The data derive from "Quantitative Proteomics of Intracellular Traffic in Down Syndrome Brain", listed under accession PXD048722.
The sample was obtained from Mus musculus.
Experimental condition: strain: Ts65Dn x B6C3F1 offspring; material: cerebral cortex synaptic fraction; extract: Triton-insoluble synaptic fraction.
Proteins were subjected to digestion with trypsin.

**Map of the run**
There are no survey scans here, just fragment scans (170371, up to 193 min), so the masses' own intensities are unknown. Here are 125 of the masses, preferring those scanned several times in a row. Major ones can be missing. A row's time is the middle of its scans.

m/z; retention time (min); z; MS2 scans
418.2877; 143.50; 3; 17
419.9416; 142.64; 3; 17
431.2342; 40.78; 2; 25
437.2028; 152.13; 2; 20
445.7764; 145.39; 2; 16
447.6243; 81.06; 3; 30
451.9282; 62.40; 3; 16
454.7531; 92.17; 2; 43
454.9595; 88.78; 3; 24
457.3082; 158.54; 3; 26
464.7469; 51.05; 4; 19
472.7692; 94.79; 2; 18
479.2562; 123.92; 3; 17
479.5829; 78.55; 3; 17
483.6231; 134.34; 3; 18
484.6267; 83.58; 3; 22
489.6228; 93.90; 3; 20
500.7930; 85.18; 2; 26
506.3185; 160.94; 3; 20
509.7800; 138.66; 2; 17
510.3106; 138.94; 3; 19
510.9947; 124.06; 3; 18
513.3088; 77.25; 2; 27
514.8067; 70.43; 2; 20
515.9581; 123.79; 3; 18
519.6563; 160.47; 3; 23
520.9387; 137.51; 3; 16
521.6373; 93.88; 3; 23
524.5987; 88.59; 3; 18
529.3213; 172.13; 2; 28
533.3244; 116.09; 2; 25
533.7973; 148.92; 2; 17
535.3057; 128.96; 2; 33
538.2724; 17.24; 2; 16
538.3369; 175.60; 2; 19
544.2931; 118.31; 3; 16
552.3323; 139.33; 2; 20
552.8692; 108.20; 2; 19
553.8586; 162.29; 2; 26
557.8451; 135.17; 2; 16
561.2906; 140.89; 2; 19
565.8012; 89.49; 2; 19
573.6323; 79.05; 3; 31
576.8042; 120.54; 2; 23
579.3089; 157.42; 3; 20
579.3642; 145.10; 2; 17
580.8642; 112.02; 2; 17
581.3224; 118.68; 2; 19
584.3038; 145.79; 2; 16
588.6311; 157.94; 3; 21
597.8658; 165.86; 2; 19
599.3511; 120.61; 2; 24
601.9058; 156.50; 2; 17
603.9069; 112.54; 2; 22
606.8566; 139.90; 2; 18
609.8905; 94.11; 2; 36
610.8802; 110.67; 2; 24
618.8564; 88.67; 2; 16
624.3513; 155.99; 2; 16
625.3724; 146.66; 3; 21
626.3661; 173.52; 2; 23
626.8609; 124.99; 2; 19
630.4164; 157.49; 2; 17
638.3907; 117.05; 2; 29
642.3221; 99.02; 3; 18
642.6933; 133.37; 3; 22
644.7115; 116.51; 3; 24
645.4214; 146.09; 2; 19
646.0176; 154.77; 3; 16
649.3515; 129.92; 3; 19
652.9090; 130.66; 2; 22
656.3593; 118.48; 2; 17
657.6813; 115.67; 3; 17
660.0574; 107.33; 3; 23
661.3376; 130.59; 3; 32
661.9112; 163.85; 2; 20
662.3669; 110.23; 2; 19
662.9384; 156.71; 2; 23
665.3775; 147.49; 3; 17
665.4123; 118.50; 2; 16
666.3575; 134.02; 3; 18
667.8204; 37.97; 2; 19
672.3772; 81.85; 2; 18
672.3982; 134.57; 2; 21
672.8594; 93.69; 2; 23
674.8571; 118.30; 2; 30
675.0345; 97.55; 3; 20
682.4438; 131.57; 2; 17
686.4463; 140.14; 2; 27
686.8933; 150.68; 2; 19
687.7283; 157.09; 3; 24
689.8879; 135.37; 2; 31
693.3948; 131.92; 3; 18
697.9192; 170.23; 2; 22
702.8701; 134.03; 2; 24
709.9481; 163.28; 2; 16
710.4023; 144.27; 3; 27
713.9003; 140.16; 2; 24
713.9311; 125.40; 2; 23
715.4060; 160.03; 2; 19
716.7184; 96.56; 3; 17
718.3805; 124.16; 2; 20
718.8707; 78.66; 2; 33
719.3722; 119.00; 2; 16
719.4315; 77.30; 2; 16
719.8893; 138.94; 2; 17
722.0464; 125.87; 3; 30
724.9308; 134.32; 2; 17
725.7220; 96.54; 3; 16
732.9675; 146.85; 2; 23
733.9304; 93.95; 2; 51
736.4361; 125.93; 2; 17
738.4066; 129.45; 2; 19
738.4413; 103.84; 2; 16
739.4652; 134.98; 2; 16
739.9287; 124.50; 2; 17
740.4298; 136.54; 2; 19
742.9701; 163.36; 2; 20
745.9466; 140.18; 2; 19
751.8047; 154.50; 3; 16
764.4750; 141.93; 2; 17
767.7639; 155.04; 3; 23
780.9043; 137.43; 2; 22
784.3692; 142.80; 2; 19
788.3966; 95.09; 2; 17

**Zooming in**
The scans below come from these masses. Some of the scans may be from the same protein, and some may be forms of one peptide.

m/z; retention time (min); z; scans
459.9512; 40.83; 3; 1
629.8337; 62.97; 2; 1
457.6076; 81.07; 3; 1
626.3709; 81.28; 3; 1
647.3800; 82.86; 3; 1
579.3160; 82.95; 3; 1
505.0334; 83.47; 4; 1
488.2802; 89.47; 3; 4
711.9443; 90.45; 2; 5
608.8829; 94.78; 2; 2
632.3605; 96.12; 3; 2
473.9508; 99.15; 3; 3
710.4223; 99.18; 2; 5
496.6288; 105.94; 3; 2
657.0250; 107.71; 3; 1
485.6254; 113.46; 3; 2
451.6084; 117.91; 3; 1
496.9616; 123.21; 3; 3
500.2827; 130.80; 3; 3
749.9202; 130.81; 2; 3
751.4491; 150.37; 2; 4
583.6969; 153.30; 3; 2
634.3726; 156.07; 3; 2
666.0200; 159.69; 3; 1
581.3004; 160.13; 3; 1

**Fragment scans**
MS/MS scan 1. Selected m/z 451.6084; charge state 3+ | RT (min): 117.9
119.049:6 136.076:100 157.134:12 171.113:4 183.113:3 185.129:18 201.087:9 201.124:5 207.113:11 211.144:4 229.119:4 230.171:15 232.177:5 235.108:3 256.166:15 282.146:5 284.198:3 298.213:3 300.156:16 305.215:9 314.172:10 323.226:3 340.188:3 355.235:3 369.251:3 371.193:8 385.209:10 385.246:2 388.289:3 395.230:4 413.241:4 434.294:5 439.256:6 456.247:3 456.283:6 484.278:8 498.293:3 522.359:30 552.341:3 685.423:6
Interpretation: LAEVALAYAK(+304.21)
Confidence in the match: 0.99
Marked peaks: 522.359 y2, 685.423 y3, 185.129 b2, 314.172 b3, 413.241 b4, 484.278 b5, 434.294 y1-NH3, 395.230 b4-H2O, 157.134 a2, 385.246 a4, 456.283 a5, 171.113 internal-VA, 201.087 internal-AE, 201.124 internal-EV-CO, 207.113 internal-AY-CO, 229.119 internal-EV, 235.108 internal-AY, 256.166 internal-ALA, 282.146 internal-AEV-H2O, 284.198 internal-VAL, 300.156 internal-AEV, 355.235 internal-VALA, 371.193 internal-AEVA, 136.076 Imm-Y, 305.215 cleaved tag

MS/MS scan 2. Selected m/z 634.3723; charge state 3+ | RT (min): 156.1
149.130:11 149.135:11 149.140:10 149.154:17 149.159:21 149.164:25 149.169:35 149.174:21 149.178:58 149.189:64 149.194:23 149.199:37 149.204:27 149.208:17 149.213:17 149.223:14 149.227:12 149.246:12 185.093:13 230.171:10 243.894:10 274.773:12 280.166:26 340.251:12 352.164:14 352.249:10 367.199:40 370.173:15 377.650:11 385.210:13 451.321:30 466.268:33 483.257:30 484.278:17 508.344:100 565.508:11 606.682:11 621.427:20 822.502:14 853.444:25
Interpretation: SPISVPGGSALISNLGK(+304.21)
Confidence in the match: 0.99
Marked peaks: 451.321 y1, 508.344 y2, 621.427 y3, 822.502 y5, 185.093 b2, 385.210 b4, 484.278 b5, 853.444 b10, 280.166 b3-H2O, 367.199 b4-H2O, 466.268 b5-H2O, 370.173 internal-PGGSA, 483.257 internal-PGGSAL

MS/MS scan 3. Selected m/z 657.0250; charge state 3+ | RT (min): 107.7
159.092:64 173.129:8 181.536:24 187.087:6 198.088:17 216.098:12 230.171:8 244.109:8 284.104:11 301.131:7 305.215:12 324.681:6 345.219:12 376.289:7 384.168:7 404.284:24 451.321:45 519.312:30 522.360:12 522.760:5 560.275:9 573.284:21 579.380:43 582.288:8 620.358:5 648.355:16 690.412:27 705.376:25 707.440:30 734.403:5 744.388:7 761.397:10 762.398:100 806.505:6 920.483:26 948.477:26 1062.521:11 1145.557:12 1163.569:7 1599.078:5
Interpretation: (+304.21)-VDEGGWNTVQGAK(+304.21)
Confidence in the match: 0.99
Marked peaks: 451.321 y1, 522.360 y2, 579.380 y3, 707.440 y4, 806.505 y5, 404.284 b1, 519.312 b2, 648.355 b3, 705.376 b4, 762.398 b5, 948.477 b6, 1062.521 b7, 1163.569 b8, 690.412 y4-NH3, 744.388 b5-H2O, 1145.557 b8-H2O, 376.289 a1, 620.358 a3, 734.403 a5, 920.483 a6, 198.088 internal-NT-H2O, 216.098 internal-NT, 244.109 internal-GW, 301.131 internal-WN, 159.092 Imm-W, 305.215 cleaved tag

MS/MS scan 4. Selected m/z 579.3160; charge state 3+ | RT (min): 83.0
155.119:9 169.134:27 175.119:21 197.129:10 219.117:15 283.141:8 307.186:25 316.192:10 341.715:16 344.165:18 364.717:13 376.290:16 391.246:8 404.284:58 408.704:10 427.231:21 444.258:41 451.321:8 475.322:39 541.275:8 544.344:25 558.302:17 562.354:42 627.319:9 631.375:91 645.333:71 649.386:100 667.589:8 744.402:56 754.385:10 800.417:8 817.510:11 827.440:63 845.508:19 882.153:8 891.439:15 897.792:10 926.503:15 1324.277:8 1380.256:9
Interpretation: (+304.21)-VASSPVM(+15.99)VSNPATR
Confidence in the match: 0.99
Marked peaks: 175.119 y1, 444.258 y4, 558.302 y5, 645.333 y6, 744.402 y7, 891.439 y8, 404.284 b1, 475.322 b2, 562.354 b3, 649.386 b4, 845.508 b6, 427.231 y4-NH3, 541.275 y5-NH3, 627.319 y6-H2O, 827.440 y8-CH4SO, 926.503 y9-CH4SO, 544.344 b3-H2O, 631.375 b4-H2O, 376.290 a1, 817.510 a6, 169.134 internal-PV-CO, 197.129 internal-PV, 283.141 internal-NPA, 344.165 internal-PVM(+15.99)

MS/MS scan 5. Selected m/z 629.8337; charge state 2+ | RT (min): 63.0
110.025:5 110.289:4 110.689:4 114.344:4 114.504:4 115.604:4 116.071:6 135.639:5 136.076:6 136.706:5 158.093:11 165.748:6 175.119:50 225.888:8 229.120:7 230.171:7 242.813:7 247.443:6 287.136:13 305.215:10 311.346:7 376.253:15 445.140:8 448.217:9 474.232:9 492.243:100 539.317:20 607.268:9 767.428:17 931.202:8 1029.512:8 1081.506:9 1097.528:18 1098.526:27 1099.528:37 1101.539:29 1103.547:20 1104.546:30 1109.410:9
Interpretation: (+304.21)-AYLDSTER
Confidence in the match: 0.85
Marked peaks: 175.119 y1, 492.243 y4, 607.268 y5, 376.253 b1, 539.317 b2, 767.428 b4, 158.093 y1-NH3, 287.136 y2-NH3, 474.232 y4-H2O, 229.120 internal-LD, 136.076 Imm-Y, 305.215 cleaved tag

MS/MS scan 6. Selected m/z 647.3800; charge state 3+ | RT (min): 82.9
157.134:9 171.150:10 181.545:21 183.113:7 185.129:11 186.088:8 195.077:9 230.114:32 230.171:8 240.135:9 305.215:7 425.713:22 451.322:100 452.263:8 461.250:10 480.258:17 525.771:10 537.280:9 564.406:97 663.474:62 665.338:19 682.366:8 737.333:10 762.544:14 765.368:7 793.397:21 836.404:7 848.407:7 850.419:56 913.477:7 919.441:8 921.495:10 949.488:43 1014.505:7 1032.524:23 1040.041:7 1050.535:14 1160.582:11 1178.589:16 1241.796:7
Interpretation: IATGHGQQGVTQVVLK(+304.21)
Confidence in the match: 0.99
Marked peaks: 451.322 y1, 564.406 y2, 663.474 y3, 762.544 y4, 185.129 b2, 480.258 b5, 537.280 b6, 665.338 b7, 793.397 b8, 850.419 b9, 425.713 b9^2, 949.488 b10, 1050.535 b11, 525.771 b11^2, 1178.589 b12, 1032.524 b11-H2O, 1160.582 b12-H2O, 157.134 a2, 452.263 a5, 921.495 a10, 186.088 internal-GQ, 230.114 internal-TQ, 305.215 cleaved tag

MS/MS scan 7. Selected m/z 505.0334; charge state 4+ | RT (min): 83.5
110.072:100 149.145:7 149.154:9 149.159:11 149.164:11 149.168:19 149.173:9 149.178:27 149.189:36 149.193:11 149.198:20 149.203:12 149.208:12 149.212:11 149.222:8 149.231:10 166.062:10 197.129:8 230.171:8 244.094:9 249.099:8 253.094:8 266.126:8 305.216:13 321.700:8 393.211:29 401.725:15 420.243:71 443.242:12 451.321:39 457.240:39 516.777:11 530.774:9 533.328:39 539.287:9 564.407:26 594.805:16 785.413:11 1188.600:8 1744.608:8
Interpretation: (+304.21)-DLHDQFQHQLK(+304.21)
Confidence in the match: 0.99
Marked peaks: 451.321 y1, 564.407 y2, 420.243 b1, 533.328 b2, 785.413 b4, 393.211 b4^2, 457.240 b5^2, 530.774 b6^2, 1188.600 b7, 594.805 b7^2, 244.094 internal-DQ, 253.094 internal-HD, 266.126 internal-QH, 110.072 Imm-H, 305.216 cleaved tag

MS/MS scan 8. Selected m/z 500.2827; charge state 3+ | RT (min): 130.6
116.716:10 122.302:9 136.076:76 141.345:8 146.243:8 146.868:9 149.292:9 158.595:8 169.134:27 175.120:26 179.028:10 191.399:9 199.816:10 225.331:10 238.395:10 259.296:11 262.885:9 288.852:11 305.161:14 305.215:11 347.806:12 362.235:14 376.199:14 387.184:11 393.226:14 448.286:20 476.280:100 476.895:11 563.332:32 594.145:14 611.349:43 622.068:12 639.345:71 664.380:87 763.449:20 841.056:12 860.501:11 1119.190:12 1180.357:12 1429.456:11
Interpretation: (+304.21)-GNYPVTGLAFR
Confidence in the match: 0.99
Marked peaks: 175.120 y1, 393.226 y3, 563.332 y5, 664.380 y6, 763.449 y7, 860.501 y8, 362.235 b1, 476.280 b2, 639.345 b3, 305.161 y2-NH3, 376.199 y3-NH3, 448.286 a2, 611.349 a3, 136.076 Imm-Y, 305.215 cleaved tag

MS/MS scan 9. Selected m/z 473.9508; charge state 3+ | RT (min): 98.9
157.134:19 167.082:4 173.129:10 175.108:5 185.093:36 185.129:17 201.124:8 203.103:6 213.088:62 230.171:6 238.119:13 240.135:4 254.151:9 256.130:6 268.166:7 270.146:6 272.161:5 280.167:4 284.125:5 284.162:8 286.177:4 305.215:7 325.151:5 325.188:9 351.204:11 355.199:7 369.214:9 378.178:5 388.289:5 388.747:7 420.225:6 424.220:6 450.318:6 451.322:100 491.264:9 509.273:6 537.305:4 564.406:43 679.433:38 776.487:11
Interpretation: LATTVSAPDLK(+304.21)
Confidence in the match: 0.99
Marked peaks: 451.322 y1, 564.406 y2, 679.433 y3, 776.487 y4, 388.747 y4^2, 185.129 b2, 286.177 b3, 268.166 b3-H2O, 369.214 b4-H2O, 157.134 a2, 173.129 internal-TV-CO, 175.108 internal-TT-CO, 185.093 internal-PD-CO, 201.124 internal-TV, 203.103 internal-TT, 213.088 internal-PD, 238.119 internal-SAP-H2O, 256.130 internal-SAP, 284.125 internal-APD, 355.199 internal-VSAP, 305.215 cleaved tag

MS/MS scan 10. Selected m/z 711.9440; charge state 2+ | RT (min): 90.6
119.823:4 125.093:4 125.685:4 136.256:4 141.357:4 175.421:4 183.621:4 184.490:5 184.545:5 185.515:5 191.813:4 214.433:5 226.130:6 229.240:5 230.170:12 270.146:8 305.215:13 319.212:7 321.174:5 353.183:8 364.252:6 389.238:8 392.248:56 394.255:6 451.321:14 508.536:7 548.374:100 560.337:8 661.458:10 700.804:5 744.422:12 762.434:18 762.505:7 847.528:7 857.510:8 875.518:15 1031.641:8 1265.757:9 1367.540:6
Interpretation: (+304.21)-SPATTLPK(+304.21)
Confidence in the match: 0.99
Marked peaks: 451.321 y1, 548.374 y2, 661.458 y3, 762.505 y4, 1031.641 y7, 392.248 b1, 560.337 b3, 762.434 b5, 875.518 b6, 744.422 b5-H2O, 857.510 b6-H2O, 364.252 a1, 847.528 a6, 270.146 internal-PAT, 305.215 cleaved tag

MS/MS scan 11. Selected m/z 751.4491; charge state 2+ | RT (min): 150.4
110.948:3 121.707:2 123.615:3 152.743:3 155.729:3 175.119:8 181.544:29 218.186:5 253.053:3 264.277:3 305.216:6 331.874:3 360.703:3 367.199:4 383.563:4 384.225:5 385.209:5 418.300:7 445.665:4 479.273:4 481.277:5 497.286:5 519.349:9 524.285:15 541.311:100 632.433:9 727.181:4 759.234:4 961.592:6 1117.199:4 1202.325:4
Interpretation: (+304.21)-LTLLTDPPTAR
Confidence in the match: 0.99
Marked peaks: 175.119 y1, 541.311 y5, 418.300 b1, 519.349 b2, 632.433 b3, 961.592 b6, 524.285 y5-NH3, 367.199 internal-PPTA, 305.216 cleaved tag

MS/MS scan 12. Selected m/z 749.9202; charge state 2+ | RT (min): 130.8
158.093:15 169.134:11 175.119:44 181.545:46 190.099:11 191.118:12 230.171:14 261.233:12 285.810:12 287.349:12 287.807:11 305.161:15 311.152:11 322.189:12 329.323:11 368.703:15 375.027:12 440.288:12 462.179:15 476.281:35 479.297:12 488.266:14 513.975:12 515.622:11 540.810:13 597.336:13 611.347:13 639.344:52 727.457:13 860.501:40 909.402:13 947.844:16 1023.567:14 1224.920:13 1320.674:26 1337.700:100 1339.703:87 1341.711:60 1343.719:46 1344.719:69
The same neutral mass as scan 8, in a different charge state and at about the same time. Recurring here: that scan's b2, b3, y1 and y8.
Interpretation: (+304.21)-GNYPVTGLAFR
Confidence in the match: 0.90
Marked peaks: 175.119 y1, 322.189 y2, 860.501 y8, 1023.567 y9, 476.281 b2, 639.344 b3, 158.093 y1-NH3, 305.161 y2-NH3, 611.347 a3

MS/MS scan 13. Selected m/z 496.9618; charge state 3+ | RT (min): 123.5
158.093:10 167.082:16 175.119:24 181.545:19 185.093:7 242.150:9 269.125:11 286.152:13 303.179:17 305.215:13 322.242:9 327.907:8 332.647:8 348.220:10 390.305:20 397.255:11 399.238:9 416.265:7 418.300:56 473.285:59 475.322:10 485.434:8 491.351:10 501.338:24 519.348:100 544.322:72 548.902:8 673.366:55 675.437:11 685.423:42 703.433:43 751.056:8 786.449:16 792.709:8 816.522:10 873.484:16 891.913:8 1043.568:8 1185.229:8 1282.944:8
Interpretation: (+304.21)-LTPSLEAGLQR
Confidence in the match: 0.99
Marked peaks: 175.119 y1, 303.179 y2, 416.265 y3, 473.285 y4, 544.322 y5, 673.366 y6, 786.449 y7, 873.484 y8, 418.300 b1, 519.348 b2, 703.433 b4, 816.522 b5, 158.093 y1-NH3, 286.152 y2-NH3, 399.238 y3-NH3, 501.338 b2-H2O, 685.423 b4-H2O, 390.305 a1, 491.351 a2, 675.437 a4, 167.082 internal-PS-H2O, 185.093 internal-PS, 242.150 internal-LQ, 305.215 cleaved tag

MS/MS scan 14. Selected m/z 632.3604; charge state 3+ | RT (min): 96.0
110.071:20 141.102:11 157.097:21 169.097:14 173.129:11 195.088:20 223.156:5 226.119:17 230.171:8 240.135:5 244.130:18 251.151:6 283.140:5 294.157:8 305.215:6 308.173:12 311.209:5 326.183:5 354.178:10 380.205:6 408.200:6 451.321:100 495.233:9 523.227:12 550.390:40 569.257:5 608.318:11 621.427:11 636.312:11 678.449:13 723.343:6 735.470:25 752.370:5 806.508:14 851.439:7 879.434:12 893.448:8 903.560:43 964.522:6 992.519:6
Interpretation: VGSLDNVGHLPAGGAVK(+304.21)
Confidence in the match: 0.99
Marked peaks: 451.321 y1, 550.390 y2, 621.427 y3, 678.449 y4, 735.470 y5, 806.508 y6, 903.560 y7, 157.097 b2, 244.130 b3, 879.434 b9, 992.519 b10, 226.119 b3-H2O, 569.257 b6-NH3, 851.439 a9, 964.522 a10, 141.102 internal-PA-CO, 169.097 internal-PA, 195.088 internal-GH, 223.156 internal-HL-CO, 251.151 internal-HL, 283.140 internal-PAGG, 294.157 internal-VGH, 308.173 internal-GHL, 354.178 internal-PAGGA, 408.200 internal-NVGH, 110.071 Imm-H, 305.215 cleaved tag

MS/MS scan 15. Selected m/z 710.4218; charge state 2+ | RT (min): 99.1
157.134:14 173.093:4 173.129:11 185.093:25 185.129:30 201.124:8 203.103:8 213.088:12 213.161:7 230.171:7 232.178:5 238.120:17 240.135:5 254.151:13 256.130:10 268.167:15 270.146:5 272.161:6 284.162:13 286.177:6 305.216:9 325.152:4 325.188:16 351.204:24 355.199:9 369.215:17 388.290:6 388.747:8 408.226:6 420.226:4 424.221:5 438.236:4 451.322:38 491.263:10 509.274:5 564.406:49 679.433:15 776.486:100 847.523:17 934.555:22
Same neutral mass as scan 9, at another charge and at about the same time. Recurring here: that scan's b2, b3, y1, y2, y3 and y4.
Interpretation: LATTVSAPDLK(+304.21)
Confidence in the match: 0.99
Marked peaks: 451.322 y1, 564.406 y2, 679.433 y3, 776.486 y4, 847.523 y5, 934.555 y6, 185.129 b2, 286.177 b3, 268.167 b3-H2O, 369.215 b4-H2O, 157.134 a2, 173.093 internal-AT, 173.129 internal-TV-CO, 185.093 internal-PD-CO, 201.124 internal-TV, 203.103 internal-TT, 213.088 internal-PD, 238.120 internal-SAP-H2O, 256.130 internal-SAP, 355.199 internal-VSAP, 305.216 cleaved tag

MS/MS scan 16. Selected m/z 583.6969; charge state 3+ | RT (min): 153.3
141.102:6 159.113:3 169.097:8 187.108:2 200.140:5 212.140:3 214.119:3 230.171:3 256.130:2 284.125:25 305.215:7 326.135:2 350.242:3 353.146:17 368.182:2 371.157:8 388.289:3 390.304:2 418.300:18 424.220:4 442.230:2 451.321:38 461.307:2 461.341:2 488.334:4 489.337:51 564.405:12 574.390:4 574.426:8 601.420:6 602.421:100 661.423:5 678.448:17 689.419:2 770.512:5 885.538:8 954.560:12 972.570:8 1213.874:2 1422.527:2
Interpretation: (+304.21)-LALPADSVNIK(+304.21)
Confidence in the match: 0.99
Marked peaks: 451.321 y1, 564.405 y2, 678.448 y3, 418.300 b1, 489.337 b2, 602.421 b3, 770.512 b5, 885.538 b6, 972.570 b7, 661.423 y3-NH3, 954.560 b7-H2O, 390.304 a1, 461.341 a2, 574.426 a3, 141.102 internal-PA-CO, 159.113 internal-SV-CO, 169.097 internal-PA, 187.108 internal-SV, 214.119 internal-VN, 284.125 internal-PAD, 371.157 internal-PADS, 305.215 cleaved tag

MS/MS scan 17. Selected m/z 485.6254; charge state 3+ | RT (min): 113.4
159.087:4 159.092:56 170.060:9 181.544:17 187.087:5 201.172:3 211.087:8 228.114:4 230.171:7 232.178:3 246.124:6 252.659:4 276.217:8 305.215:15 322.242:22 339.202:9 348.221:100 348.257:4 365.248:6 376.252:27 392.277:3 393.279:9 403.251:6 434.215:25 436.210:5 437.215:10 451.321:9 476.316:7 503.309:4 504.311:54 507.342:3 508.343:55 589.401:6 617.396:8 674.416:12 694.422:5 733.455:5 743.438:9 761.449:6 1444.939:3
Interpretation: (+304.21)-AQLGSWGK(+304.21)
Confidence in the match: 0.99
Marked peaks: 451.321 y1, 508.343 y2, 694.422 y3, 376.252 b1, 504.311 b2, 617.396 b3, 674.416 b4, 761.449 b5, 339.202 y3-NH3^2, 743.438 b5-H2O, 348.257 a1, 476.316 a2, 589.401 a3, 733.455 a5, 159.092 Imm-W, 305.215 cleaved tag

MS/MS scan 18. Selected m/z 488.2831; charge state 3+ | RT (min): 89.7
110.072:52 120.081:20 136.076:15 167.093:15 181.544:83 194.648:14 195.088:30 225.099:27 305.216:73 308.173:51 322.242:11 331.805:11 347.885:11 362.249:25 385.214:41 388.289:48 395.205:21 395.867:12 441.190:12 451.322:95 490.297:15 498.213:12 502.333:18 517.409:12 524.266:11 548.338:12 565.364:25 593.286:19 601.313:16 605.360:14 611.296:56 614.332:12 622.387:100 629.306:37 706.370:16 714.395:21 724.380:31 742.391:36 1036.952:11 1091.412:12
Interpretation: LGHSFSLVGNK(+304.21)
Confidence in the match: 0.99
Marked peaks: 451.322 y1, 565.364 y2, 622.387 y3, 308.173 b3, 395.205 b4, 629.306 b6, 742.391 b7, 548.338 y2-NH3, 605.360 y3-NH3, 524.266 b5-H2O, 611.296 b6-H2O, 724.380 b7-H2O, 601.313 a6, 714.395 a7, 167.093 internal-GH-CO, 195.088 internal-GH, 225.099 internal-HS, 110.072 Imm-H, 120.081 Imm-F, 305.216 cleaved tag

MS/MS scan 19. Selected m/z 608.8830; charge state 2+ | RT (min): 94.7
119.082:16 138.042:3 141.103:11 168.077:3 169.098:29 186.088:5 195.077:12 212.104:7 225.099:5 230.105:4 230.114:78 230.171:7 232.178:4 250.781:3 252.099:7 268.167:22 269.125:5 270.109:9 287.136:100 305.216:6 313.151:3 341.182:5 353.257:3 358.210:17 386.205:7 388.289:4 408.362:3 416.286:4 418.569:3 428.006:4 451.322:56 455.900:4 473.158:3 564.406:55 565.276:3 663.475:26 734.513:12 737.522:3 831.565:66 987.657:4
Interpretation: TQGVPAVLK(+304.21)
Confidence in the match: 0.99
Marked peaks: 451.322 y1, 564.406 y2, 663.475 y3, 734.513 y4, 831.565 y5, 416.286 y5^2, 987.657 y7, 230.114 b2, 287.136 b3, 386.205 b4, 212.104 b2-H2O, 269.125 b3-H2O, 270.109 b3-NH3, 358.210 a4, 141.103 internal-PA-CO, 169.098 internal-PA, 186.088 internal-QG, 268.167 internal-VPA, 305.216 cleaved tag

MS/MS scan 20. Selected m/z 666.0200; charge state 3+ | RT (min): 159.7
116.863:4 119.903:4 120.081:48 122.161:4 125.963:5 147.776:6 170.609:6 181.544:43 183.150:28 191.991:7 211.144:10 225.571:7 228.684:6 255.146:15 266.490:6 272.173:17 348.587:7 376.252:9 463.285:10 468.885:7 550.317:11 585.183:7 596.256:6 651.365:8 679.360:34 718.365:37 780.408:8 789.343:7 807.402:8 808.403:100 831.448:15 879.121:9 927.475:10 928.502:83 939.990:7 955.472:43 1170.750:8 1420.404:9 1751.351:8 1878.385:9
Interpretation: (+304.21)-ASSEEFIPIFANNPR
Confidence in the match: 0.99
Marked peaks: 272.173 y2, 718.365 y6, 831.448 y7, 928.502 y8, 376.252 b1, 463.285 b2, 550.317 b3, 679.360 b4, 808.403 b5, 955.472 b6, 255.146 y2-NH3, 651.365 a4, 780.408 a5, 927.475 a6, 183.150 internal-IP-CO, 211.144 internal-IP, 120.081 Imm-F

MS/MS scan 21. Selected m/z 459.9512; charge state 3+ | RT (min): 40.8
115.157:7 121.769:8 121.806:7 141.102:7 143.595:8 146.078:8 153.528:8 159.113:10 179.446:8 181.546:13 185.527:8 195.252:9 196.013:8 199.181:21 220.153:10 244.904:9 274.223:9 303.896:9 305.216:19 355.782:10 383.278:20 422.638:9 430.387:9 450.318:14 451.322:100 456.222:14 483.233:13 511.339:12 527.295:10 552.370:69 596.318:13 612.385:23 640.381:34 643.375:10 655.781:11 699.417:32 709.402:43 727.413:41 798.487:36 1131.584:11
Interpretation: LLRQESVTK(+304.21)
Confidence in the match: 0.99
Marked peaks: 451.322 y1, 552.370 y2, 383.278 b3, 511.339 b4, 640.381 b5, 727.413 b6, 709.402 b6-H2O, 199.181 a2, 612.385 a5, 699.417 a6, 527.295 internal-LRQE, 305.216 cleaved tag

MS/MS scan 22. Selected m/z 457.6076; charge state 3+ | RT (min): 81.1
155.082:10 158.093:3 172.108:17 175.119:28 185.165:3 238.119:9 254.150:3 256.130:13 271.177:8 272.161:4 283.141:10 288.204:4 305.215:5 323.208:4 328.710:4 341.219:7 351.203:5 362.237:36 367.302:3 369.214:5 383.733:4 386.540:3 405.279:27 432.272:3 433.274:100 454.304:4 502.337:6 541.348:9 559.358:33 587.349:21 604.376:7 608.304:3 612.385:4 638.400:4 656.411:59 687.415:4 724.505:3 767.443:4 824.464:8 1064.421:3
Interpretation: (+304.21)-GAPGQPGTILR
Confidence in the match: 0.99
Marked peaks: 175.119 y1, 288.204 y2, 502.337 y4, 559.358 y5, 656.411 y6, 328.710 y6^2, 362.237 b1, 433.274 b2, 587.349 b4, 158.093 y1-NH3, 271.177 y2-NH3, 541.348 y5-H2O, 638.400 y6-H2O, 767.443 y7-NH3, 383.733 y7-H2O^2, 824.464 y8-NH3, 405.279 a2, 155.082 internal-PG, 238.119 internal-PGT-H2O, 254.150 internal-GTI-H2O, 256.130 internal-PGT, 272.161 internal-GTI, 283.141 internal-PGQ, 369.214 internal-PGTI, 305.215 cleaved tag

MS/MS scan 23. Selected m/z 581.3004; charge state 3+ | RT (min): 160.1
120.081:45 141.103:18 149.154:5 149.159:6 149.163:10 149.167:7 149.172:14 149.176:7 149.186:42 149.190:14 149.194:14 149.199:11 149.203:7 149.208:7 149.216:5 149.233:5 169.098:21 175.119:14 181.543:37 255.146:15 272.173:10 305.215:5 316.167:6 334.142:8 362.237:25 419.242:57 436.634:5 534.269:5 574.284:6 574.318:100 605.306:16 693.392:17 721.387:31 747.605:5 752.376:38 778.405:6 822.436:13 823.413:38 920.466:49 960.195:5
Interpretation: (+304.21)-GPDFTPAFADFPR
Confidence in the match: 0.99
Marked peaks: 175.119 y1, 272.173 y2, 419.242 y3, 534.269 y4, 605.306 y5, 752.376 y6, 823.413 y7, 920.466 y8, 362.237 b1, 574.318 b3, 721.387 b4, 822.436 b5, 255.146 y2-NH3, 693.392 a4, 141.103 internal-PA-CO, 169.098 internal-PA, 316.167 internal-PAF, 334.142 internal-FAD, 120.081 Imm-F, 305.215 cleaved tag

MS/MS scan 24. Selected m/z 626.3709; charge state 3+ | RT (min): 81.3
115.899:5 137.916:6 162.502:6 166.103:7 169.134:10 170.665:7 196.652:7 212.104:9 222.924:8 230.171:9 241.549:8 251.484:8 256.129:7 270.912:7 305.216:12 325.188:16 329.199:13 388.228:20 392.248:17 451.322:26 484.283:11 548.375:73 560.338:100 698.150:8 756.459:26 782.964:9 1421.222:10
Interpretation: (+304.21)-SPAPVQTATTAPK(+304.21)
Confidence in the match: 0.90
Marked peaks: 451.322 y1, 548.375 y2, 392.248 b1, 560.338 b3, 756.459 b5, 325.188 internal-PVQ, 305.216 cleaved tag

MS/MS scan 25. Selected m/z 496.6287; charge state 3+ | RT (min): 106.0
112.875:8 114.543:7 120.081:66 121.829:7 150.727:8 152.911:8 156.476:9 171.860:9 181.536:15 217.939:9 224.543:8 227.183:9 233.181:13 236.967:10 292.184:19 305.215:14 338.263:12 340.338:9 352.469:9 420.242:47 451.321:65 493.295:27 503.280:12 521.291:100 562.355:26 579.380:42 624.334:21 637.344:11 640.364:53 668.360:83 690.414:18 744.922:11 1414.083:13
Interpretation: (+304.21)-DTFLQQK(+304.21)
Confidence in the match: 0.95
Marked peaks: 451.321 y1, 579.380 y2, 420.242 b1, 521.291 b2, 668.360 b3, 562.355 y2-NH3, 690.414 y3-NH3, 503.280 b2-H2O, 493.295 a2, 640.364 a3, 120.081 Imm-F, 305.215 cleaved tag

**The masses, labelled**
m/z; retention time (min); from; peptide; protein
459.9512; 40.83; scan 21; LLRQESVTK(+304.21); Cul5
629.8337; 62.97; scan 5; (+304.21)-AYLDSTER; Cul5
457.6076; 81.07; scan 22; (+304.21)-GAPGQPGTILR; Hcfc1
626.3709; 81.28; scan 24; (+304.21)-SPAPVQTATTAPK(+304.21); Eif4g3
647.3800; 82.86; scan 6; IATGHGQQGVTQVVLK(+304.21); Hcfc1
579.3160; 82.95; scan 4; (+304.21)-VASSPVM(+15.99)VSNPATR; Hcfc1
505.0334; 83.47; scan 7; (+304.21)-DLHDQFQHQLK(+304.21); Vps11
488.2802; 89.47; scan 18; LGHSFSLVGNK(+304.21); Hcfc1
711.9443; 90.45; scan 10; (+304.21)-SPATTLPK(+304.21); Map4
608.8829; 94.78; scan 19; TQGVPAVLK(+304.21); Hcfc1
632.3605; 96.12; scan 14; VGSLDNVGHLPAGGAVK(+304.21); Map4
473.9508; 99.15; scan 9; LATTVSAPDLK(+304.21); Map4
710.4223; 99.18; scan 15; LATTVSAPDLK(+304.21); Map4
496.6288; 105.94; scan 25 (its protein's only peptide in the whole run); (+304.21)-DTFLQQK(+304.21); Washc4 (rests on one peptide)
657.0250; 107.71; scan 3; (+304.21)-VDEGGWNTVQGAK(+304.21); Eif4g3
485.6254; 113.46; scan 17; (+304.21)-AQLGSWGK(+304.21); Eif4g3
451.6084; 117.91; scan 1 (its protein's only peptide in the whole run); LAEVALAYAK(+304.21); Alad (rests on one peptide)
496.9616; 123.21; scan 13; (+304.21)-LTPSLEAGLQR; Vps11
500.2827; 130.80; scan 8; (+304.21)-GNYPVTGLAFR; Vps11
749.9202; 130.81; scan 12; (+304.21)-GNYPVTGLAFR; Vps11
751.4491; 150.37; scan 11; (+304.21)-LTLLTDPPTAR; Vps11
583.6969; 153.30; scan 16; (+304.21)-LALPADSVNIK(+304.21); Cul5
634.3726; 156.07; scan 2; SPISVPGGSALISNLGK(+304.21); Hcfc1
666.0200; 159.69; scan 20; (+304.21)-ASSEEFIPIFANNPR; Vps11
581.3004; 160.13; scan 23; (+304.21)-GPDFTPAFADFPR; Eif4g3

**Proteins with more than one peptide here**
- Scans 2, 4, 6, 18, 19 and 22: 6 peptides of Host cell factor 1 (Hcfc1, Q61191). These scans cover residues 138-148, 480-488, 595-608, 666-682 and 821-847 of its 2045 residues.
- Scans 3, 17, 23 and 24: 4 peptides of Eukaryotic translation initiation factor 4 gamma 3 (Eif4g3, Q80XI3). These scans cover residues 490-502, 669-681, 1025-1037 and 1065-1072 of its 1579 residues.
- Scans 5, 16 and 21: 3 peptides of Cullin-5 (Cul5, Q9D5V5). These scans cover residues 29-37, 205-212 and 519-529 of its 780 residues.
- Scans 7, 8, 11, 12, 13 and 20: 5 peptides of Vacuolar protein sorting-associated protein 11 homolog (Vps11, Q91W86). These scans cover residues 185-195, 588-602, 879-889 and 910-931 of its 941 residues.
- Scans 9, 10, 14 and 15: 3 peptides of Microtubule-associated protein 4 (Map4, P27546). These scans cover residues 798-805, 896-906 and 1044-1060 of its 1125 residues.